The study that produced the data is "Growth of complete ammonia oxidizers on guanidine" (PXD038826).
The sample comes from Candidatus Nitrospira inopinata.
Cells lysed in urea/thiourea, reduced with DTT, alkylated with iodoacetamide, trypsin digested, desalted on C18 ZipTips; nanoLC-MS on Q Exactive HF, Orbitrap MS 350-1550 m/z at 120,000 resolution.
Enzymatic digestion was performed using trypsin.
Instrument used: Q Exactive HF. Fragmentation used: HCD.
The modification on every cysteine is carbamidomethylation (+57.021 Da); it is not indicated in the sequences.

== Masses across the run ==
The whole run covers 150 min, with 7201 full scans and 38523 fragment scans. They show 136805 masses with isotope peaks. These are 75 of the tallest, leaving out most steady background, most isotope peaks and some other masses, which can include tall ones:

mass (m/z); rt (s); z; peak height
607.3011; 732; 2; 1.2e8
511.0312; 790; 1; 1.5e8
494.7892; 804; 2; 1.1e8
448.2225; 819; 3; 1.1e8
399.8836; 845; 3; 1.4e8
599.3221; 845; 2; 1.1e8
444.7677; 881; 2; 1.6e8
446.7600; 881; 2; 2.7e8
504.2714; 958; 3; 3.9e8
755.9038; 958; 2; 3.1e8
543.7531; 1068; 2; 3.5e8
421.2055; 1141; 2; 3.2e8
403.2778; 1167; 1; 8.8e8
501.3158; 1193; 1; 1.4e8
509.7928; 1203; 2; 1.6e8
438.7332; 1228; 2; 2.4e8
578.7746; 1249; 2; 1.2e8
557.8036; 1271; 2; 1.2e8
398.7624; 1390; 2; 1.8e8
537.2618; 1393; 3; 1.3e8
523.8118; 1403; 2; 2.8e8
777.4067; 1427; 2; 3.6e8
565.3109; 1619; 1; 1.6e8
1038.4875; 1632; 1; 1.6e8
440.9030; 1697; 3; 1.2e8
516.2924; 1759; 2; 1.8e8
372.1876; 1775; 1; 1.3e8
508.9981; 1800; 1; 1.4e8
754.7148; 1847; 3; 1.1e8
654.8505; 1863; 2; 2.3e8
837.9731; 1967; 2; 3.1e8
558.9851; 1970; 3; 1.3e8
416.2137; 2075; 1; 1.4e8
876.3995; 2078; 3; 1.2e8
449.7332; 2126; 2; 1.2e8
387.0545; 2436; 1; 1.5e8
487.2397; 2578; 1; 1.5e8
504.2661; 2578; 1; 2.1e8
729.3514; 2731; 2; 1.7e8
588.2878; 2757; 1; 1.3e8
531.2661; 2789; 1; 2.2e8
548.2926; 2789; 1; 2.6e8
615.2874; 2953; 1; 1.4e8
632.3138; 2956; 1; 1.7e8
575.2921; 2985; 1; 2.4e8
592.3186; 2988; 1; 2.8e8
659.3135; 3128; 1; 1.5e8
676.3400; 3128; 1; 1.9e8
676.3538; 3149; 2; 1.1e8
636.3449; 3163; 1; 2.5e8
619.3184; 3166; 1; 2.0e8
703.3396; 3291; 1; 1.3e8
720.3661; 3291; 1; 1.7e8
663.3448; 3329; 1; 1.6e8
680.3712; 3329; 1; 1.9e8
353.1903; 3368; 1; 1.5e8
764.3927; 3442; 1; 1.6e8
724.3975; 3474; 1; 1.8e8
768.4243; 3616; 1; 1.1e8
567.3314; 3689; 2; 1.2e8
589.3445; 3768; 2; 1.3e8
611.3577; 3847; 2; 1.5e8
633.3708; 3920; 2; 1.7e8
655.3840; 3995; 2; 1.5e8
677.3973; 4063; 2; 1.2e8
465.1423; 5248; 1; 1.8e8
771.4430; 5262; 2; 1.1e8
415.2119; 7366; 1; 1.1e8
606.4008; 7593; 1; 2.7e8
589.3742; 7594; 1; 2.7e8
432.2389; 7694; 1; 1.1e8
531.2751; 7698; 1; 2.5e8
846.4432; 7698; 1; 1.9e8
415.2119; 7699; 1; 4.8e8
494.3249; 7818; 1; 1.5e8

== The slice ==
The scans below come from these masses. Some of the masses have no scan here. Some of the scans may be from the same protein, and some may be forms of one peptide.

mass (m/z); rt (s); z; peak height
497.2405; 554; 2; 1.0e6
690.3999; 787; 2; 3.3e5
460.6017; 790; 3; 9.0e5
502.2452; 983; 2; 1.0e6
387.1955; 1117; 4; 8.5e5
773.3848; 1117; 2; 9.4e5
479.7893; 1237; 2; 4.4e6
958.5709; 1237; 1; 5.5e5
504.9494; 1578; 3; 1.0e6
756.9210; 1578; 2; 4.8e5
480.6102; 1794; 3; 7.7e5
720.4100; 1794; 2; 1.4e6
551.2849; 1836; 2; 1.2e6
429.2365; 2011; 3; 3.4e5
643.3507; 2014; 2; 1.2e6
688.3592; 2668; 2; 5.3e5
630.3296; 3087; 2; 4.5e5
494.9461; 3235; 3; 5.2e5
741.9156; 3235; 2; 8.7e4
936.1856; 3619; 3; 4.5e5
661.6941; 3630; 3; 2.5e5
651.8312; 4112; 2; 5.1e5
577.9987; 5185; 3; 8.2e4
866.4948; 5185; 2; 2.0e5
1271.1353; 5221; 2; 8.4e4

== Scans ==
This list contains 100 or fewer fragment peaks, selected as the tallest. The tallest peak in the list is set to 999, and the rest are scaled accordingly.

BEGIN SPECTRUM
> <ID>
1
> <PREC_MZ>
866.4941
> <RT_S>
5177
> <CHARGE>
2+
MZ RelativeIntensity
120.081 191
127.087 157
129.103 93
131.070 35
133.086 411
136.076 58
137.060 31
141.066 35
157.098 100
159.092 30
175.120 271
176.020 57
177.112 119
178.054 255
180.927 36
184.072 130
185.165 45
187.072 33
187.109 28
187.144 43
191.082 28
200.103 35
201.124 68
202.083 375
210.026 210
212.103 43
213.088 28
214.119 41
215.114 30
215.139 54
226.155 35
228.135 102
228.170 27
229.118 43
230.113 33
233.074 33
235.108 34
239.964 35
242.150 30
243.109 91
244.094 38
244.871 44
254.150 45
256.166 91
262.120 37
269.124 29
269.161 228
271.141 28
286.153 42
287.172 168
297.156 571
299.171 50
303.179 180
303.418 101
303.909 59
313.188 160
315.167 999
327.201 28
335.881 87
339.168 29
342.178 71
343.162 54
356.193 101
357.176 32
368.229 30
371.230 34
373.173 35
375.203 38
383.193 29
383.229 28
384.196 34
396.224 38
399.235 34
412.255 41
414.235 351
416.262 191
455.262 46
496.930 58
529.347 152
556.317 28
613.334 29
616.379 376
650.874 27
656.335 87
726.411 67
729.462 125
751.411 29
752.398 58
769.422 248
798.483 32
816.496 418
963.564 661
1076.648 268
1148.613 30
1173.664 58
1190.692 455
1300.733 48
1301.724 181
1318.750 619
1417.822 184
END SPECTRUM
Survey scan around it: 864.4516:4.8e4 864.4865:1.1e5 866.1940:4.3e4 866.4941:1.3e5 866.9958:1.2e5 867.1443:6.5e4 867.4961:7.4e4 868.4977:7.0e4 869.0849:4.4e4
Candidate sequences:
1) [Carbamyl]-GTLVQNLFSLSLIQR	0.85
Annotation: y1 at 175.120 | y2 at 303.179 | y3 at 416.262 | y4 at 529.347 | y5 at 616.379 | y6 at 729.462 | y7 at 816.496 | y8 at 963.564 | y9 at 1076.648 | y10 at 1190.692 | y11 at 1318.750 | y12 at 1417.822 | b2 at 202.083 | b3 at 315.167 | b4 at 414.235 | b6 at 656.335 | b7 at 769.422 | y2-NH3 at 286.153 | y3-NH3 at 399.235 | y7-H2O at 798.483 | y10-NH3 at 1173.664 | y11-H2O at 1300.733 | y11-NH3 at 1301.724 | y11-H2O++ at 650.874 | b2-H2O at 184.072 | b3-H2O at 297.156 | b4-H2O at 396.224 | b7-H2O at 751.411 | b7-NH3 at 752.398 | a3 at 287.172 | internal-TL-CO at 187.144 | internal-SL at 201.124 | internal-QN-CO at 215.114 | internal-TL at 215.139 | internal-VQ at 228.135 | internal-FS at 235.108 | internal-IQ at 242.150 | internal-QN at 243.109 | internal-VQN at 342.178 | internal-QNL at 356.193 | internal-NLF at 375.203 | internal-LVQN at 455.262 | imm F at 120.081

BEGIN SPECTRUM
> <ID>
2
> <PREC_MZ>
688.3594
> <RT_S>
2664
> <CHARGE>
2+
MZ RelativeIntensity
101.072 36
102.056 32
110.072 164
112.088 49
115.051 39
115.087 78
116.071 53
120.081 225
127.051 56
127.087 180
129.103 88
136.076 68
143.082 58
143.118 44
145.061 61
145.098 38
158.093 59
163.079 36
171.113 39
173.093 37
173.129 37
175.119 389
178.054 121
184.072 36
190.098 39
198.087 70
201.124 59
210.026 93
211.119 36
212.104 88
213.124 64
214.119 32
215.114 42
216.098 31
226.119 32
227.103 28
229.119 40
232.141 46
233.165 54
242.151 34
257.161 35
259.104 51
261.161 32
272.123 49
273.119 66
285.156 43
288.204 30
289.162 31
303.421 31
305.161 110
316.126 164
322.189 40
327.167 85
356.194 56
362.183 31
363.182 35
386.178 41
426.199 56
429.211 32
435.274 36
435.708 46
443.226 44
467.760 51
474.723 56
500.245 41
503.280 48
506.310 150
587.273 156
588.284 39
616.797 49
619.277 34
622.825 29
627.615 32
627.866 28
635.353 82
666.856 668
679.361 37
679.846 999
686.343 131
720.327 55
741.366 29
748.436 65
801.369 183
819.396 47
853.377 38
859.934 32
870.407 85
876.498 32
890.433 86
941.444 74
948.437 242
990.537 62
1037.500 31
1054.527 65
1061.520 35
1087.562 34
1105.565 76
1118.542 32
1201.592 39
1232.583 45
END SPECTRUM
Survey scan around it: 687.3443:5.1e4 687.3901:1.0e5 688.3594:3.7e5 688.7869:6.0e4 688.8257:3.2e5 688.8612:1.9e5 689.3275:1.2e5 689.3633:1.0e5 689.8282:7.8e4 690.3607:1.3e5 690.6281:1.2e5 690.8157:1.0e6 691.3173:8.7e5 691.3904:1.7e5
Candidate sequences:
1) [Carbamyl]-ARDNQIEALFR	0.70
Annotation: y1 at 175.119 | y2 at 322.189 | y3 at 435.274 | y4 at 506.310 | y5 at 635.353 | y6 at 748.436 | y7 at 876.498 | y8 at 990.537 | y9 at 1105.565 | b1 at 115.051 | b3 at 386.178 | b6 at 741.366 | b7 at 870.407 | b7++ at 435.708 | b8 at 941.444 | b9 at 1054.527 | b10 at 1201.592 | y1-NH3 at 158.093 | y2-NH3 at 305.161 | y9-H2O at 1087.562 | y10-NH3++ at 622.825 | b6-H2O++ at 362.183 | b7-NH3 at 853.377 | b9-NH3 at 1037.500 | parent-H2O++ at 679.361 | parent-NH3++ at 679.846 | internal-NQI at 356.194 | imm Q at 101.072 | imm E at 102.056 | imm R-NH3 at 112.088 | imm F at 120.081

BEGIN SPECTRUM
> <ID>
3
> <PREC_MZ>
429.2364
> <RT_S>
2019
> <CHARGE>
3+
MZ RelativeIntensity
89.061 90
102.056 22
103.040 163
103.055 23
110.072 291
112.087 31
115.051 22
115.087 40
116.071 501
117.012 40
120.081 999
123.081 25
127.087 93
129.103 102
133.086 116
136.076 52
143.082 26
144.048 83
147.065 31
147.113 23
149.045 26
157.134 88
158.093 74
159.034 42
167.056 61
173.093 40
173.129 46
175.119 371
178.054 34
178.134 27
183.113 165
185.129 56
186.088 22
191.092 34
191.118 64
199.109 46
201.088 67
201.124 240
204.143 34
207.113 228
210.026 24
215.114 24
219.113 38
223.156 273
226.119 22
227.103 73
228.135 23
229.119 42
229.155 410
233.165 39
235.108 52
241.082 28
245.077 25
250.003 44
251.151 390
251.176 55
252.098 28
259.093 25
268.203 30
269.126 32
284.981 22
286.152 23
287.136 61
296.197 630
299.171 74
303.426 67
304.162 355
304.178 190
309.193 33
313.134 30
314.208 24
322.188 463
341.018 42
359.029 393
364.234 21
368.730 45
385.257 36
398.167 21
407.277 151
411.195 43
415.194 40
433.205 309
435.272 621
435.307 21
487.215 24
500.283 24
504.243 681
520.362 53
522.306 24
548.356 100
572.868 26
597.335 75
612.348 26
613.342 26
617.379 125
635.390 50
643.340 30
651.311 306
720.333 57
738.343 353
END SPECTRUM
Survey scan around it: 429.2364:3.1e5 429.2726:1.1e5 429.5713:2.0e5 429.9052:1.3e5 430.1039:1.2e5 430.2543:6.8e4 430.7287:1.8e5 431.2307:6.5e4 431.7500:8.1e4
Candidate sequences:
1) HIAIISFAEER	0.99
Annotation: y1 at 175.119 | y2 at 304.162 | y3 at 433.205 | y4 at 504.243 | y5 at 651.311 | y6 at 738.343 | b2 at 251.151 | b3 at 322.188 | b4 at 435.272 | b5 at 548.356 | b6 at 635.390 | y1-NH3 at 158.093 | y2-H2O at 286.152 | y2-NH3 at 287.136 | y3-H2O at 415.194 | y4-NH3 at 487.215 | y6-H2O at 720.333 | b3-H2O at 304.178 | b6-H2O at 617.379 | b6-H2O++ at 309.193 | a2 at 223.156 | a4 at 407.277 | a5 at 520.362 | internal-IA-CO at 157.134 | internal-AE-CO at 173.093 | internal-IS-CO at 173.129 | internal-IS-H2O at 183.113 | internal-IA at 185.129 | internal-FA-CO at 191.118 | internal-AE at 201.088 | internal-IS at 201.124 | internal-SF-CO at 207.113 | internal-FA at 219.113 | internal-SF at 235.108 | internal-EE-H2O at 241.082 | internal-EE at 259.093 | internal-IIS-H2O at 296.197 | internal-IIS at 314.208 | imm E at 102.056 | imm H at 110.072 | imm R-NH3 at 112.087 | imm F at 120.081

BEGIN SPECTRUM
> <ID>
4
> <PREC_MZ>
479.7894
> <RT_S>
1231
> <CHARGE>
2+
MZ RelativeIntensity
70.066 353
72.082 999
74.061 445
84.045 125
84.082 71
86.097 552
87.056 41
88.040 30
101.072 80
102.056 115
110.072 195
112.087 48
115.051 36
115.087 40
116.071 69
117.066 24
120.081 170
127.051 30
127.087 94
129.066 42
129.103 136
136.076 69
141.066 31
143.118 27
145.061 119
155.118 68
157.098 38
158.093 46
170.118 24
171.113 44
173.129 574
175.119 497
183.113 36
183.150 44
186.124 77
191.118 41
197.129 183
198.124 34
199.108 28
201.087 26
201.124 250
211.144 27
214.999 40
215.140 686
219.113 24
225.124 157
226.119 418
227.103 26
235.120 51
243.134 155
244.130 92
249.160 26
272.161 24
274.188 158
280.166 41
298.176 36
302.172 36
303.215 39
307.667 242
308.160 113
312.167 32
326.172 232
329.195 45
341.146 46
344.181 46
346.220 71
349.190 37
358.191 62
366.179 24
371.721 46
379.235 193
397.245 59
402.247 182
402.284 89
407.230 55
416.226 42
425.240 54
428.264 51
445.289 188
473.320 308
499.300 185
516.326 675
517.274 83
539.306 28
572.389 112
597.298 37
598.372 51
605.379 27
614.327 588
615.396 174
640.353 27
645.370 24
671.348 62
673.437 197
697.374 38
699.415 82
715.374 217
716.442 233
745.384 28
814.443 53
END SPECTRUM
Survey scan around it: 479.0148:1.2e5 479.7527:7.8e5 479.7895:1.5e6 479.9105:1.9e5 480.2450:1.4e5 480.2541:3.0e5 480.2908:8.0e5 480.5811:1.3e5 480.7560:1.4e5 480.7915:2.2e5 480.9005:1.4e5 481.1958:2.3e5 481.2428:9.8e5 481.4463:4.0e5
Candidate sequences:
1) ELTVAVK[Carbamyl]R	0.90
Annotation: y1 at 175.119 | y2 at 346.220 | y3 at 445.289 | y4 at 516.326 | y5 at 615.396 | y6 at 716.442 | b2 at 243.134 | b3 at 344.181 | y1-NH3 at 158.093 | y2-NH3 at 329.195 | y3-NH3 at 428.264 | y4-NH3 at 499.300 | y5-NH3 at 598.372 | y6-NH3 at 699.415 | b2-H2O at 225.124 | b3-H2O at 326.172 | b4-H2O at 425.240 | a1 at 102.056 | a2 at 215.140 | internal-VA-CO at 143.118 | internal-VA at 171.113 | internal-TV-CO at 173.129 | internal-TV-H2O at 183.113 | internal-TV at 201.124 | internal-TVA at 272.161 | imm V at 72.082 | imm T at 74.061 | imm E-H2O at 84.045 | imm L/I at 86.097 | imm R-NH3 at 112.087

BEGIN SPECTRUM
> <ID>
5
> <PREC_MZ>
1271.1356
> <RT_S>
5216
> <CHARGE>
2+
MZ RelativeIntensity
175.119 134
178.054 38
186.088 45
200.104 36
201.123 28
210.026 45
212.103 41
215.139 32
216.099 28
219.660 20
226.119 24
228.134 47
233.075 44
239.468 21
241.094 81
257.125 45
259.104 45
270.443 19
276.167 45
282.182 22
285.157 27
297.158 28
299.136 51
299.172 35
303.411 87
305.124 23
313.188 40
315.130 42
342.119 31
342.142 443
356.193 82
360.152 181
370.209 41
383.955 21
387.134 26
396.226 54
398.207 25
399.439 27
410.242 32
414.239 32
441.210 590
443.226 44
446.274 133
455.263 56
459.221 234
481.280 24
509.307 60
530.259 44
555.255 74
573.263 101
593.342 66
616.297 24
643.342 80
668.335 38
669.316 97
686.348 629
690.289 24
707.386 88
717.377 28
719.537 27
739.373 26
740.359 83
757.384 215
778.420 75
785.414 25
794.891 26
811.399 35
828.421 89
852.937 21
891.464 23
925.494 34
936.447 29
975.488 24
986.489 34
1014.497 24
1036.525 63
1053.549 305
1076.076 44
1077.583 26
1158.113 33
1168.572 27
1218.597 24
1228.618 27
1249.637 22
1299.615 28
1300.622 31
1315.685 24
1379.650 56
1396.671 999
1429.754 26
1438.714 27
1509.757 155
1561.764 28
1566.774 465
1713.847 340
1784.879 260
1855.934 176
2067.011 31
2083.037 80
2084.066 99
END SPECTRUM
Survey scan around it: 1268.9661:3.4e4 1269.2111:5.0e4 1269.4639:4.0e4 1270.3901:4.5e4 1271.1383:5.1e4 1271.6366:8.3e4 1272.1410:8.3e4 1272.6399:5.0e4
Candidate sequences:
1) [Carbamyl]-SQTVNLAAFGLPMDQFANFGLTR	0.90
Annotation: y1 at 175.119 | y2 at 276.167 | y4 at 446.274 | y5 at 593.342 | y6 at 707.386 | y7 at 778.420 | y8 at 925.494 | y9 at 1053.549 | y10 at 1168.572 | y11 at 1299.615 | y12 at 1396.671 | y13 at 1509.757 | y14 at 1566.774 | y15 at 1713.847 | y16 at 1784.879 | y17 at 1855.934 | y19 at 2083.037 | b2 at 259.104 | b3 at 360.152 | b4 at 459.221 | b5 at 573.263 | b6 at 686.348 | b7 at 757.384 | b8 at 828.421 | b9 at 975.488 | y9-NH3 at 1036.525 | y12-NH3 at 1379.650 | b2-H2O at 241.094 | b3-H2O at 342.142 | b4-H2O at 441.210 | b5-H2O at 555.255 | b6-H2O at 668.335 | b6-NH3 at 669.316 | b7-H2O at 739.373 | b7-NH3 at 740.359 | b8-NH3 at 811.399 | b10-H2O at 1014.497 | internal-AN at 186.088 | internal-TV at 201.123 | internal-LT at 215.139 | internal-NL at 228.134 | internal-NLA at 299.172 | internal-NLAA at 370.209 | internal-QTVN at 443.226 | internal-PMDQFA at 690.289 | y11 13C at 1300.622

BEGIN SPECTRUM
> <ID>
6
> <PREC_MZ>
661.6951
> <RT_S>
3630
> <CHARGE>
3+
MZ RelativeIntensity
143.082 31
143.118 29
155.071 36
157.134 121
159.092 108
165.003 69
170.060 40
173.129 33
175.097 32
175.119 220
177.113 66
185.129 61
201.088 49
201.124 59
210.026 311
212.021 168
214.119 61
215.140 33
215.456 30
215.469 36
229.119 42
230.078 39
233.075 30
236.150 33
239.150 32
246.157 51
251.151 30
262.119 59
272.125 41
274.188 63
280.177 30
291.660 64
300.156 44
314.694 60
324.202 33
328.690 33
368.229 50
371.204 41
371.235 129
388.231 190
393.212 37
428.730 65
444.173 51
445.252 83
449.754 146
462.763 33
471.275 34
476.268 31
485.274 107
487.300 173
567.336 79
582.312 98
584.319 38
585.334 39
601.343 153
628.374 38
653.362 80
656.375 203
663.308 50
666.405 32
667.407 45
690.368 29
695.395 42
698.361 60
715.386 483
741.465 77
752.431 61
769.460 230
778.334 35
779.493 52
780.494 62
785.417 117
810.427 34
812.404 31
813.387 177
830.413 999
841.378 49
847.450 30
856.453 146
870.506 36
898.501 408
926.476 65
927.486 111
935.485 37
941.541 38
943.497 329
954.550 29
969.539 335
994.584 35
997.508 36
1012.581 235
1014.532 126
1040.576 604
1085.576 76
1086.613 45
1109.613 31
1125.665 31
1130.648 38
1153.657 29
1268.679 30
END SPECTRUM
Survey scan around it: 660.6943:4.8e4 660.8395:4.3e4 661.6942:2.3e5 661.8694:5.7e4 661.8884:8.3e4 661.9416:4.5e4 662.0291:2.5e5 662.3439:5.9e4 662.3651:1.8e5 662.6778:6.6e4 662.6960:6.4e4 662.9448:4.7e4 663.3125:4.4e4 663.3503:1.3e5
Candidate sequences:
1) LSLRDAIEAAIDNNVNVR	0.99
Annotation: y1 at 175.119 | y2 at 274.188 | y3 at 388.231 | y4 at 487.300 | y5 at 601.343 | y6 at 715.386 | y7 at 830.413 | y8 at 943.497 | y9 at 1014.532 | y10 at 1085.576 | b2 at 201.124 | b5 at 585.334 | b6 at 656.375 | b6++ at 328.690 | b7 at 769.460 | b8 at 898.501 | b8++ at 449.754 | b9 at 969.539 | b9++ at 485.274 | b10 at 1040.576 | b11 at 1153.657 | b12 at 1268.679 | y3-NH3 at 371.204 | y5-NH3 at 584.319 | y6-NH3 at 698.361 | y7-H2O at 812.404 | y7-NH3 at 813.387 | y8-NH3 at 926.476 | y9-NH3 at 997.508 | b7-NH3 at 752.431 | b9-H2O++ at 476.268 | a2 at 173.129 | a7 at 741.465 | a8 at 870.506 | a9 at 941.541 | a10 at 1012.581 | a11 at 1125.665 | internal-AA at 143.082 | internal-AI-CO at 157.134 | internal-AI at 185.129 | internal-EA at 201.088 | internal-NV at 214.119 | internal-ID at 229.119 | internal-DN at 230.078 | internal-EAA at 272.125 | internal-DAI at 300.156

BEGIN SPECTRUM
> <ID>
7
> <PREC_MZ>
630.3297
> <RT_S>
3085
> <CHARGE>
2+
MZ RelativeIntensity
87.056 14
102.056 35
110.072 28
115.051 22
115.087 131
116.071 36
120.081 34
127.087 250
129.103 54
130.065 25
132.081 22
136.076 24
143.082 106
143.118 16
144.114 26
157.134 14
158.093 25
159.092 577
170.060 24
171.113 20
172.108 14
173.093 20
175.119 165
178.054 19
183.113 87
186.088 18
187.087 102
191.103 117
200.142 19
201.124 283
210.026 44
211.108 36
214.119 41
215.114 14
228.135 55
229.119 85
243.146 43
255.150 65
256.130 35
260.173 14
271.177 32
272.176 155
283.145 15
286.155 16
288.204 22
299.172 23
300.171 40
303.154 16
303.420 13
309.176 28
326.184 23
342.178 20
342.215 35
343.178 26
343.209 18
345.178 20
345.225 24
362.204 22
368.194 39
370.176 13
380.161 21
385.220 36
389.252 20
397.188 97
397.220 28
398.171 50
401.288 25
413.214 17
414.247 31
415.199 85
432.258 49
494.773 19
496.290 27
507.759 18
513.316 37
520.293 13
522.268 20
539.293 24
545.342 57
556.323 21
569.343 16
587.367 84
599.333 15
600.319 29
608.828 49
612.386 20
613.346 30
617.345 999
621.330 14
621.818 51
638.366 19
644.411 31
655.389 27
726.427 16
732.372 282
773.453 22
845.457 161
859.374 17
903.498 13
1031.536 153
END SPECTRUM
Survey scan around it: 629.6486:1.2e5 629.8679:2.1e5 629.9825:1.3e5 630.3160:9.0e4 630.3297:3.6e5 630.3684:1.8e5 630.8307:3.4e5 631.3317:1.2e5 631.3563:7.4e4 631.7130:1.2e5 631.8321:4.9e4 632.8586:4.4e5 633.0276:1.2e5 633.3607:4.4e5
Candidate sequences:
1) EVWIDPMTLR	0.99
Annotation: y1 at 175.119 | y2 at 288.204 | y3 at 389.252 | y4 at 520.293 | y5 at 617.345 | y5++ at 309.176 | y6 at 732.372 | y7 at 845.457 | y8 at 1031.536 | b2 at 229.119 | b3 at 415.199 | y1-NH3 at 158.093 | y2-NH3 at 271.177 | y5-H2O at 599.333 | y5-NH3 at 600.319 | y5-H2O++ at 300.171 | y8-NH3++ at 507.759 | b2-H2O at 211.108 | b3-H2O at 397.188 | a1 at 102.056 | a2 at 201.124 | parent-NH3++ at 621.818 | internal-VW at 286.155 | imm W at 159.092

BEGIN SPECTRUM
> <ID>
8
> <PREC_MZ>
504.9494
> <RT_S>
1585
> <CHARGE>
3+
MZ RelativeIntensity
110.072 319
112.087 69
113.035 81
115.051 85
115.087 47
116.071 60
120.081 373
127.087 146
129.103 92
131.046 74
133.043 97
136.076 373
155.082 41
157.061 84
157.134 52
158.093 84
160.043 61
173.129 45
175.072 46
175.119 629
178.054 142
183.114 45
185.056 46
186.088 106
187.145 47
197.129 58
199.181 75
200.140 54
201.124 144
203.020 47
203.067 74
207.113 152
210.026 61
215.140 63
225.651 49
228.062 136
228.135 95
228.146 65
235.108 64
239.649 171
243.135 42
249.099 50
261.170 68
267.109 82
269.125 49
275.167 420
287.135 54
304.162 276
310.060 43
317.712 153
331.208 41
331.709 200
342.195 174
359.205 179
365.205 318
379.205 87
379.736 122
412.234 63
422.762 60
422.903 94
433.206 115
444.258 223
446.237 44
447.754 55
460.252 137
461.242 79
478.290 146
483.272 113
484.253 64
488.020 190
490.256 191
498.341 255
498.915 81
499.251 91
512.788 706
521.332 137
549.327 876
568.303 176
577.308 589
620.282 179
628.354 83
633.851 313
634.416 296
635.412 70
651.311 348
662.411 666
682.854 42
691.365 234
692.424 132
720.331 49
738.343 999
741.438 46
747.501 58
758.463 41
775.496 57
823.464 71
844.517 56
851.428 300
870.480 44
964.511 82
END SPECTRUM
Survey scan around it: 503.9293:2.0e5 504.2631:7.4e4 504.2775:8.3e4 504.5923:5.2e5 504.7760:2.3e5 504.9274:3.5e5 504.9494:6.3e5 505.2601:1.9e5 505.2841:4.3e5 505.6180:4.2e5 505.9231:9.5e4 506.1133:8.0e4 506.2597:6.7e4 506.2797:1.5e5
Relative to scan 3, the neutral mass is about 227.14 Da heavier. The peaks in common include that scan's y1, y2, y3, y5 and y6. Moved by the same mass: that scan's b2 to 478.290 (b4 here), b3 to 549.327 (b5 here), b4 to 662.411 (b6 here), b5 to 775.496 (b7 here).
Candidate sequences:
1) ARHIAIISFAEER	0.99
Annotation: y1 at 175.119 | y2 at 304.162 | y3 at 433.206 | y5 at 651.311 | y6 at 738.343 | y7 at 851.428 | y8 at 964.511 | b2 at 228.146 | b3 at 365.205 | b4 at 478.290 | b4++ at 239.649 | b5 at 549.327 | b5++ at 275.167 | b6 at 662.411 | b6++ at 331.709 | b7 at 775.496 | y1-NH3 at 158.093 | y2-NH3 at 287.135 | y6-H2O at 720.331 | b7-NH3 at 758.463 | b7-NH3++ at 379.736 | b8-H2O at 844.517 | b8-H2O++ at 422.762 | a5 at 521.332 | a6 at 634.416 | a7 at 747.501 | internal-IS-CO at 173.129 | internal-IS-H2O at 183.114 | internal-IS at 201.124 | internal-SF-CO at 207.113 | internal-SF at 235.108 | imm H at 110.072 | imm R-NH3 at 112.087 | imm F at 120.081

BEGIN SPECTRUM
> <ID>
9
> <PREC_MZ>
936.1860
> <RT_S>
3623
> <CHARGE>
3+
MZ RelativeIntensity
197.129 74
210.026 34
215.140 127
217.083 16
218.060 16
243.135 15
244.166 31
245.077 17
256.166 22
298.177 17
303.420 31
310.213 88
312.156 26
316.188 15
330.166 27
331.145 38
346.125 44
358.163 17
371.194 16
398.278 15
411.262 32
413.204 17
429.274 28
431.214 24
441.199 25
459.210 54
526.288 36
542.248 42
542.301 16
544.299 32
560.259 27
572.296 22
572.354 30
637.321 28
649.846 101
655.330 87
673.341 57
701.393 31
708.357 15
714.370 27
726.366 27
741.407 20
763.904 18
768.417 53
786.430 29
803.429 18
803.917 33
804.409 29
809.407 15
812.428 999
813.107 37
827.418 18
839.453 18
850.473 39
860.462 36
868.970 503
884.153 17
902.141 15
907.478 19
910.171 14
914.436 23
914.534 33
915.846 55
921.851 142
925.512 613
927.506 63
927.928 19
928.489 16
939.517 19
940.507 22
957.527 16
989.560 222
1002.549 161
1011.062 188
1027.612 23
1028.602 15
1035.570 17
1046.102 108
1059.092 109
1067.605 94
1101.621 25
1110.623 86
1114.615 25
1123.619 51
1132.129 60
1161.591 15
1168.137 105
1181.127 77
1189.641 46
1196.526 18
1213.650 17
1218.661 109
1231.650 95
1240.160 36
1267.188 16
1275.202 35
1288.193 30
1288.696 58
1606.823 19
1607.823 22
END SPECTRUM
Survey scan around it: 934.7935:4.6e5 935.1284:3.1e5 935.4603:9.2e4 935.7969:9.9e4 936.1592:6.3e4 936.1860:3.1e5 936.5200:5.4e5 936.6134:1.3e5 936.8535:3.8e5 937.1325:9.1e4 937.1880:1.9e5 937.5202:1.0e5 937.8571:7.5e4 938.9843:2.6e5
Candidate sequences:
1) LTLTDELK[Carbamyl]LLPVESQRPEEALAAAR	0.90
Annotation: y6 at 572.354 | y7 at 701.393 | y10++ at 542.301 | y12++ at 649.846 | y13++ at 714.370 | y14++ at 763.904 | y15++ at 812.428 | y16++ at 868.970 | y17++ at 925.512 | y18++ at 1011.062 | y19++ at 1067.605 | y20++ at 1132.129 | y21++ at 1189.641 | y22++ at 1240.160 | b2 at 215.140 | b4 at 429.274 | b5 at 544.299 | b6 at 673.341 | b7 at 786.430 | b8 at 957.527 | y15-NH3 at 1606.823 | y15-H2O++ at 803.429 | y15-NH3++ at 803.917 | y16-NH3++ at 860.462 | y18-NH3++ at 1002.549 | y19-NH3++ at 1059.092 | y20-NH3++ at 1123.619 | y21-NH3++ at 1181.127 | y22-NH3++ at 1231.650 | y23-NH3++ at 1288.193 | b2-H2O at 197.129 | b3-H2O at 310.213 | b4-H2O at 411.262 | b5-H2O at 526.288 | b6-H2O at 655.330 | b7-H2O at 768.417 | b8-H2O at 939.517 | b8-NH3 at 940.507 | internal-TD at 217.083 | internal-EL at 243.135 | internal-DE at 245.077 | internal-ALA at 256.166 | internal-TLT-H2O at 298.177 | internal-LTD-H2O at 312.156 | internal-TLT at 316.188 | internal-LTD at 330.166 | internal-TDE at 346.125 | internal-DEL at 358.163 | internal-LK[Carbamyl]L at 398.278 | internal-PVES at 413.204 | internal-TLTD at 431.214 | internal-LTDE at 459.210 | y23-NH3++ 13C at 1288.696 | y15-NH3 13C at 1607.823

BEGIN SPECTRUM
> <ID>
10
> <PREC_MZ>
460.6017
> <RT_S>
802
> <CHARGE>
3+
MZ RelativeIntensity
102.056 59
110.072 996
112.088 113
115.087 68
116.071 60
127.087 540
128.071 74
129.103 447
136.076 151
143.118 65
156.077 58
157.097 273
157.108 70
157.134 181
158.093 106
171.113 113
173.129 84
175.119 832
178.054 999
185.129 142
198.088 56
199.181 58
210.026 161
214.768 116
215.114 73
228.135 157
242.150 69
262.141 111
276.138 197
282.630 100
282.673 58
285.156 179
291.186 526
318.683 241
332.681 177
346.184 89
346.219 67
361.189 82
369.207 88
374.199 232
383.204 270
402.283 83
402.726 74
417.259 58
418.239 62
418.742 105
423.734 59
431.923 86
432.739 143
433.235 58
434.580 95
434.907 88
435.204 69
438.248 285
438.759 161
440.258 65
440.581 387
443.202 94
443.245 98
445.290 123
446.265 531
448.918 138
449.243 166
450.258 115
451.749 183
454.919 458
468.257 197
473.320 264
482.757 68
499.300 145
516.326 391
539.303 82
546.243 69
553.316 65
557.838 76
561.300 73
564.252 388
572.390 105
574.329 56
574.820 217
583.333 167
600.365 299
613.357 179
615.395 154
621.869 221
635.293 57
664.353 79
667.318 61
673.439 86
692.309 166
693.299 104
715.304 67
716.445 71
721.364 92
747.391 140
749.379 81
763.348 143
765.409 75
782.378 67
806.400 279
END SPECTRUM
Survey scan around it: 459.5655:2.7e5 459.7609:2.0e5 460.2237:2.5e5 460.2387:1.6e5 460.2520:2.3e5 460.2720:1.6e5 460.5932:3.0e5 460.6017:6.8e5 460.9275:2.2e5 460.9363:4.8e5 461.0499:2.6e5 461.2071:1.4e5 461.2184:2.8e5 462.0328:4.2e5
Against scan 4, the neutral mass is about 421.22 Da heavier. Shared peaks include that scan's y1, y2, y3, y4, y5 and y6. Shifted by that mass: that scan's b2 to 664.353 (b5 here).
Candidate sequences:
1) HQRELTVAVK[Carbamyl]R	0.90
Annotation: y1 at 175.119 | y2 at 346.219 | y3 at 445.290 | y4 at 516.326 | y5 at 615.395 | y6 at 716.445 | y9++ at 557.838 | y10++ at 621.869 | b4++ at 276.138 | b5 at 664.353 | b5++ at 332.681 | b6++ at 383.204 | b7++ at 432.739 | b8++ at 468.257 | y1-H2O at 157.108 | y1-NH3 at 158.093 | y4-NH3 at 499.300 | y10-NH3++ at 613.357 | b6-H2O at 747.391 | b6-H2O++ at 374.199 | b7-H2O++ at 423.734 | imm E at 102.056 | imm H at 110.072 | imm R-NH3 at 112.088

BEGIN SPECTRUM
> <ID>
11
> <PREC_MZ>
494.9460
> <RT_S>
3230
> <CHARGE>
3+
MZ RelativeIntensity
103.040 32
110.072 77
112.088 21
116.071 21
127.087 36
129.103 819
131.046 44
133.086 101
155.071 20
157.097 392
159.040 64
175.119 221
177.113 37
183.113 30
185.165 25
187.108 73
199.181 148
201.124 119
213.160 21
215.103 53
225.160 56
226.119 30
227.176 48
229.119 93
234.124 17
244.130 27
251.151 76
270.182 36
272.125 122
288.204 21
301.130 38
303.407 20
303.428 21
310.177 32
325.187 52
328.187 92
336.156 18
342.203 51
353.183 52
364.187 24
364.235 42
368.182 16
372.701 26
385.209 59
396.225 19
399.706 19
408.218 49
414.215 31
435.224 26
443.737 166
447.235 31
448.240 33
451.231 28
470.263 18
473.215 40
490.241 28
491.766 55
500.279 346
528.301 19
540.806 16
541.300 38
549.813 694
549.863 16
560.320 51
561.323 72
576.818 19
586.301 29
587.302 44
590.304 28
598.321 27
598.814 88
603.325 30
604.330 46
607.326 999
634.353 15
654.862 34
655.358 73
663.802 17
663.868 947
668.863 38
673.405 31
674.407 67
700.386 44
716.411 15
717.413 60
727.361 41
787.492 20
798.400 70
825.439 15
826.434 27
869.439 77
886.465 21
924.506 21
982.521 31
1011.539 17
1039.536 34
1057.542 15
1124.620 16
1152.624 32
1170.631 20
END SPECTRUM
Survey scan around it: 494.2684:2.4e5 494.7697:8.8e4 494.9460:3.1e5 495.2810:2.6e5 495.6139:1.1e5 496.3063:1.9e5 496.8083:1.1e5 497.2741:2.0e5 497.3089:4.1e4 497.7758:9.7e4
Candidate sequences:
1) [Carbamyl]-ILDVLAAHRFER	0.90
Annotation: y1 at 175.119 | y3 at 451.231 | y3++ at 226.119 | y4 at 607.326 | y5++ at 372.701 | y6++ at 408.218 | y7 at 886.465 | y7++ at 443.737 | y8++ at 500.279 | y9++ at 549.813 | y11++ at 663.868 | b1 at 157.097 | b2 at 270.182 | b3 at 385.209 | b11++ at 654.862 | y4-NH3 at 590.304 | y5-NH3 at 727.361 | y5-NH3++ at 364.187 | y6-NH3 at 798.400 | y6-NH3++ at 399.706 | y7-NH3 at 869.439 | y7-NH3++ at 435.224 | y8-NH3 at 982.521 | y8-NH3++ at 491.766 | y9-H2O++ at 540.806 | y9-NH3++ at 541.300 | y10-H2O++ at 598.321 | y10-NH3++ at 598.814 | y11-NH3++ at 655.358 | a1 at 129.103 | internal-VL-CO at 185.165 | internal-DV-CO at 187.108 | internal-LD-CO at 201.124 | internal-VL at 213.160 | internal-DV at 215.103 | internal-LD at 229.119 | internal-LDV at 328.187 | imm H at 110.072 | imm R-NH3 at 112.088

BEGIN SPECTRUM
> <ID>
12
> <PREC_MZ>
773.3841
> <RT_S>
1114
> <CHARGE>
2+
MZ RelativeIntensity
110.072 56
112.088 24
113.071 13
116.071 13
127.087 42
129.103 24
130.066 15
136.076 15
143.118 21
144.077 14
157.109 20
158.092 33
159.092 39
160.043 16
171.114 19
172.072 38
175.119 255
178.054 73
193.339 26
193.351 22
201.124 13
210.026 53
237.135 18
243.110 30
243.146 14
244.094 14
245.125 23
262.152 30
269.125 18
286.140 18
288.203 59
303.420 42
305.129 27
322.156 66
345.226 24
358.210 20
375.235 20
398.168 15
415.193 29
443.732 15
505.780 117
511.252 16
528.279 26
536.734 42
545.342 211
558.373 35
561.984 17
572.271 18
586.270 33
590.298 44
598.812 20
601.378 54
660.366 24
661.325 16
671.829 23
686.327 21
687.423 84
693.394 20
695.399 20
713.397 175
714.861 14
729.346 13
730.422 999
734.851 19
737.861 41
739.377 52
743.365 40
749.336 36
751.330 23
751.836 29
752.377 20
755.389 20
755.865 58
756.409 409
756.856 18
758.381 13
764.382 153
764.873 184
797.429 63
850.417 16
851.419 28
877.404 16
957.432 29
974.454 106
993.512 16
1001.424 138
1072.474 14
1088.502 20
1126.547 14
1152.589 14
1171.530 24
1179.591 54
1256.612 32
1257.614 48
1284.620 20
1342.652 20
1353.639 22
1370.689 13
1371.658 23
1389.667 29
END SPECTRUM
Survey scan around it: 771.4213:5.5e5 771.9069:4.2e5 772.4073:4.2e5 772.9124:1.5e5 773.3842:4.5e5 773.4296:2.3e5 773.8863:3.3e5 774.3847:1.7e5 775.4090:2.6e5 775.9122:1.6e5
Candidate sequences:
1) WYGEGRHDAVLSR	0.99
Annotation: y1 at 175.119 | y2 at 262.152 | y3 at 375.235 | y5 at 545.342 | y6 at 660.366 | y7 at 797.429 | y9++ at 505.780 | y11++ at 598.812 | b6 at 749.336 | b8 at 1001.424 | b9++ at 536.734 | b10 at 1171.530 | b10++ at 586.270 | b11 at 1284.620 | b12 at 1371.658 | b12++ at 686.327 | y1-H2O at 157.109 | y1-NH3 at 158.092 | y2-NH3 at 245.125 | y3-NH3 at 358.210 | y11-NH3 at 1179.591 | y11-NH3++ at 590.298 | y12-NH3 at 1342.652 | y12-NH3++ at 671.829 | b12-H2O at 1353.639 | a2 at 322.156 | a11 at 1256.612 | parent-H2O++ at 764.382 | parent-NH3++ at 764.873 | internal-GEG at 244.094 | internal-DAV at 286.140 | imm H at 110.072 | imm R-NH3 at 112.088 | imm Y at 136.076 | imm W at 159.092 | a11 13C at 1257.614

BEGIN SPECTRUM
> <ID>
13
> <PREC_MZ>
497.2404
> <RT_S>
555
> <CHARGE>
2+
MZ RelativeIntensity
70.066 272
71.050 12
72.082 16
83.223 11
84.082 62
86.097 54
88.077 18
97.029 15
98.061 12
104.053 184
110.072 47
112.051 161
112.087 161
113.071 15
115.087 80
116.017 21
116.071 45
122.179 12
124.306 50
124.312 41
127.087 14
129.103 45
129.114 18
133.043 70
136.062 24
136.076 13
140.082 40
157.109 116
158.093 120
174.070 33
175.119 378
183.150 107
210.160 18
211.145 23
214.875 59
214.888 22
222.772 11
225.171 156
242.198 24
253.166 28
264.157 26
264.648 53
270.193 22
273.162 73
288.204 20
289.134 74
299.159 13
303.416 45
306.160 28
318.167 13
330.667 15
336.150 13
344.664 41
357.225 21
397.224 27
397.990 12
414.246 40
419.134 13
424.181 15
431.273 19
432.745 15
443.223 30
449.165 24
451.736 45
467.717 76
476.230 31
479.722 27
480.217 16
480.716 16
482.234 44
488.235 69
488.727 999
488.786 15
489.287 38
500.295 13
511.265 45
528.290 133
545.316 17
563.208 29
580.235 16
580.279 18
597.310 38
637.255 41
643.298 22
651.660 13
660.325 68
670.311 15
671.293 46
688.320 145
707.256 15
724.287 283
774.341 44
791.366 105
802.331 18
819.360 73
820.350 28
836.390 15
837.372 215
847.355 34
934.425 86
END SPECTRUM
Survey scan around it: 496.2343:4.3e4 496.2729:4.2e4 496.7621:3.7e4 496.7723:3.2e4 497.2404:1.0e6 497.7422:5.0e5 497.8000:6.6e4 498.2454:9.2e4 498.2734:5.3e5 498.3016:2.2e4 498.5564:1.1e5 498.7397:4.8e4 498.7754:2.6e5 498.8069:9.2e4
Candidate sequences:
1) RISGNCMR	0.99
Annotation: y1 at 175.119 | y2 at 306.160 | y4 at 580.235 | y5 at 637.255 | y6 at 724.287 | y7 at 837.372 | b2 at 270.193 | b3 at 357.225 | b4 at 414.246 | b5 at 528.290 | b5++ at 264.648 | b6 at 688.320 | b6++ at 344.664 | b7 at 819.360 | y1-H2O at 157.109 | y1-NH3 at 158.093 | y2-NH3 at 289.134 | y3-NH3 at 449.165 | y4-NH3 at 563.208 | y6-NH3 at 707.256 | y7-NH3 at 820.350 | b2-NH3 at 253.166 | b4-NH3 at 397.224 | b5-NH3 at 511.265 | b6-H2O at 670.311 | b6-NH3 at 671.293 | b6-NH3++ at 336.150 | b7-NH3 at 802.331 | a1 at 129.114 | a2 at 242.198 | a5 at 500.295 | a6 at 660.325 | a7 at 791.366 | parent-H2O++ at 488.235 | parent-NH3++ at 488.727 | internal-SGNC at 419.134 | imm L/I at 86.097 | imm M at 104.053 | imm R-NH3 at 112.087 | imm C(cam) at 133.043

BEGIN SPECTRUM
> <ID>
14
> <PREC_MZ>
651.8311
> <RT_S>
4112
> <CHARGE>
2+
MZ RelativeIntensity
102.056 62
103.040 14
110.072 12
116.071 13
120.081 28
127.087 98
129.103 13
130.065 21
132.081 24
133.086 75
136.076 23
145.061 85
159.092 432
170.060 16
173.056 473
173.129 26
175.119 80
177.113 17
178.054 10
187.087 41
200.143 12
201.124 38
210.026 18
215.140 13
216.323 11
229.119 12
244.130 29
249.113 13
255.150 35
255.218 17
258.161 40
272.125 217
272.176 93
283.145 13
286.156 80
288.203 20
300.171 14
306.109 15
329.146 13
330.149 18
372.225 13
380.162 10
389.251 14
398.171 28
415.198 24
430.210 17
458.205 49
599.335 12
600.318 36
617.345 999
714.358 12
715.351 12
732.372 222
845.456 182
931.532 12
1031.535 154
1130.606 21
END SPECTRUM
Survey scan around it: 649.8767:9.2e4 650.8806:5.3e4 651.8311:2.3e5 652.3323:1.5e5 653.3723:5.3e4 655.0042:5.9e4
Compared with scan 7, this peptide measures about 43.00 Da heavier. Recurring here: scan 7's y1, y2, y3, y5, y6, y7 and y8. Moved by the same mass: that scan's b2 to 272.125, b3 to 458.205.
Candidate sequences:
1) [Carbamyl]-EVWIDPMTLR	0.90
Annotation: y1 at 175.119 | y2 at 288.203 | y3 at 389.251 | y5 at 617.345 | y6 at 732.372 | y7 at 845.456 | y8 at 1031.535 | y9 at 1130.606 | b1 at 173.056 | b2 at 272.125 | b3 at 458.205 | y3-NH3 at 372.225 | y5-H2O at 599.335 | y5-NH3 at 600.318 | y5-H2O++ at 300.171 | y6-H2O at 714.358 | y6-NH3 at 715.351 | a1 at 145.061 | a2 at 244.130 | a3 at 430.210 | internal-ID-CO at 201.124 | internal-TL at 215.140 | internal-ID at 229.119 | internal-VW-CO at 258.161 | internal-VW at 286.156 | internal-PMT at 330.149 | internal-WID at 415.198 | imm E at 102.056 | imm W at 159.092

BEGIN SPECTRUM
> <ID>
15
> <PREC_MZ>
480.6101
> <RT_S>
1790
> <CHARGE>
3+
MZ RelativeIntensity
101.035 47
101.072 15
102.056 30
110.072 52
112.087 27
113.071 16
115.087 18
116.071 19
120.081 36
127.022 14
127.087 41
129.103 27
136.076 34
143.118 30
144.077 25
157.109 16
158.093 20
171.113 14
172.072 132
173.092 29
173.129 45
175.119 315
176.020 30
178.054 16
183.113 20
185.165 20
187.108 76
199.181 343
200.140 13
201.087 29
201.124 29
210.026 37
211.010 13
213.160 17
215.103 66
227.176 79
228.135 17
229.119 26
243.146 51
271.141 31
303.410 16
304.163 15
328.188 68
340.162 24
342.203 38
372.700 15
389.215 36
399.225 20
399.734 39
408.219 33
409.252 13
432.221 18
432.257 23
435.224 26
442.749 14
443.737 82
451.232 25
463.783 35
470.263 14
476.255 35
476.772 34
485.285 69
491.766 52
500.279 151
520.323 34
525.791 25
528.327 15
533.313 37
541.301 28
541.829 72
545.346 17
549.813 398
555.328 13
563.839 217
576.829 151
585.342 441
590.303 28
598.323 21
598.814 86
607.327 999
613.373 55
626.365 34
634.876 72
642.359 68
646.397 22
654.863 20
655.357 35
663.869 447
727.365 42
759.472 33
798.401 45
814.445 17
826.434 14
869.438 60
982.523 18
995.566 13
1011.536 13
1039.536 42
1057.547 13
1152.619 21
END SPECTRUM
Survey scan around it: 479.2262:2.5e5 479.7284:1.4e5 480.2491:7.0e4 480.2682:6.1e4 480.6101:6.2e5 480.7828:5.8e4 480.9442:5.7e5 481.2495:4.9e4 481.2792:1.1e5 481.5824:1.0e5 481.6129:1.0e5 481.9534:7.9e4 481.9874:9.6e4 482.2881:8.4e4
Compared with scan 11, this peptide measures about 43.01 Da lighter. Shared peaks include that scan's y3, y4, y5++, y6++, y7++, y8++, y9++ and y11++. Shifted by that mass: that scan's b2 to 227.176, b3 to 342.203.
Candidate sequences:
1) ILDVLAAHRFER	0.99
Annotation: y1 at 175.119 | y2 at 304.163 | y3 at 451.232 | y4 at 607.327 | y5++ at 372.700 | y6++ at 408.219 | y7++ at 443.737 | y8++ at 500.279 | y9++ at 549.813 | y11++ at 663.869 | b2 at 227.176 | b3 at 342.203 | y1-H2O at 157.109 | y1-NH3 at 158.093 | y4-NH3 at 590.303 | y5-NH3 at 727.365 | y6-NH3 at 798.401 | y7-NH3 at 869.438 | y7-NH3++ at 435.224 | y8-NH3 at 982.523 | y8-NH3++ at 491.766 | y9-NH3++ at 541.301 | y10-H2O++ at 598.323 | y10-NH3++ at 598.814 | y11-H2O++ at 654.863 | y11-NH3++ at 655.357 | a2 at 199.181 | internal-VL-CO at 185.165 | internal-DV-CO at 187.108 | internal-LD-CO at 201.124 | internal-VL at 213.160 | internal-DV at 215.103 | internal-LD at 229.119 | internal-LDV at 328.188 | internal-DVLA at 399.225 | imm E at 102.056 | imm H at 110.072 | imm R-NH3 at 112.087 | imm F at 120.081

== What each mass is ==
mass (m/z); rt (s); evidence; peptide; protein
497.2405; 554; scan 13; RISGNCMR; rpsR
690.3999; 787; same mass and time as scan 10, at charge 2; HQRELTVAVK[Carbamyl]R; rpsR
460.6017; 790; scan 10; HQRELTVAVK[Carbamyl]R; rpsR
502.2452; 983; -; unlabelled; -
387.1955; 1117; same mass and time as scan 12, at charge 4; WYGEGRHDAVLSR; aroB
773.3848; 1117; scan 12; WYGEGRHDAVLSR; aroB
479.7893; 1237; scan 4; ELTVAVK[Carbamyl]R; rpsR
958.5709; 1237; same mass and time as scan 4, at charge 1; ELTVAVK[Carbamyl]R; rpsR
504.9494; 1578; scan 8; ARHIAIISFAEER; rpsR
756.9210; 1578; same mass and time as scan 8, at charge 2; ARHIAIISFAEER; rpsR
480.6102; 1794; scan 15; ILDVLAAHRFER; aroB
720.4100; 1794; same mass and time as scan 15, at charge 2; ILDVLAAHRFER; aroB
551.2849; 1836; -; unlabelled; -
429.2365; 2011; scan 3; HIAIISFAEER; rpsR
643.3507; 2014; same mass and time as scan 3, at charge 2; HIAIISFAEER; rpsR
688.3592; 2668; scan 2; [Carbamyl]-ARDNQIEALFR (uncertain); Putative Outer membrane efflux protein (A0A0S4KR62), if the peptide is right
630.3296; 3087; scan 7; EVWIDPMTLR; aroB
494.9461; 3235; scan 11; [Carbamyl]-ILDVLAAHRFER; aroB
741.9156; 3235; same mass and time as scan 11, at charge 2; [Carbamyl]-ILDVLAAHRFER; aroB
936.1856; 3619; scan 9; LTLTDELK[Carbamyl]LLPVESQRPEEALAAAR; Putative Outer membrane efflux protein (A0A0S4KR62)
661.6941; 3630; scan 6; LSLRDAIEAAIDNNVNVR; Putative Outer membrane efflux protein (A0A0S4KR62)
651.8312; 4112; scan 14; [Carbamyl]-EVWIDPMTLR; aroB
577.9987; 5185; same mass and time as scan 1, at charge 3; [Carbamyl]-GTLVQNLFSLSLIQR; Putative Outer membrane efflux protein (A0A0S4KR62)
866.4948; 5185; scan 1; [Carbamyl]-GTLVQNLFSLSLIQR; Putative Outer membrane efflux protein (A0A0S4KR62)
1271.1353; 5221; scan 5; [Carbamyl]-SQTVNLAAFGLPMDQFANFGLTR; Putative Outer membrane efflux protein (A0A0S4KR62)

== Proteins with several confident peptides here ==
- Scans 1, 5, 6 and 9: 4 peptides of Putative Outer membrane efflux protein (NITINOP_0713, A0A0S4KR62, Candidatus Nitrospira). These scans cover residues 55-72, 104-126, 139-153 and 264-288 of its 468 residues. Scan 2 may belong here too.
- Scans 3, 4, 8, 10 and 13: 5 peptides of Small ribosomal subunit protein bS18 (rpsR, A0A0S4KPX8, Candidatus Nitrospira). These scans cover residues 54-85 of its 85 residues.
- Scans 7, 11, 12, 14 and 15: 3 peptides of 3-dehydroquinate synthase (aroB, A0A0S4KQN2, Candidatus Nitrospira). These scans cover residues 88-99, 166-175 and 357-369 of its 384 residues.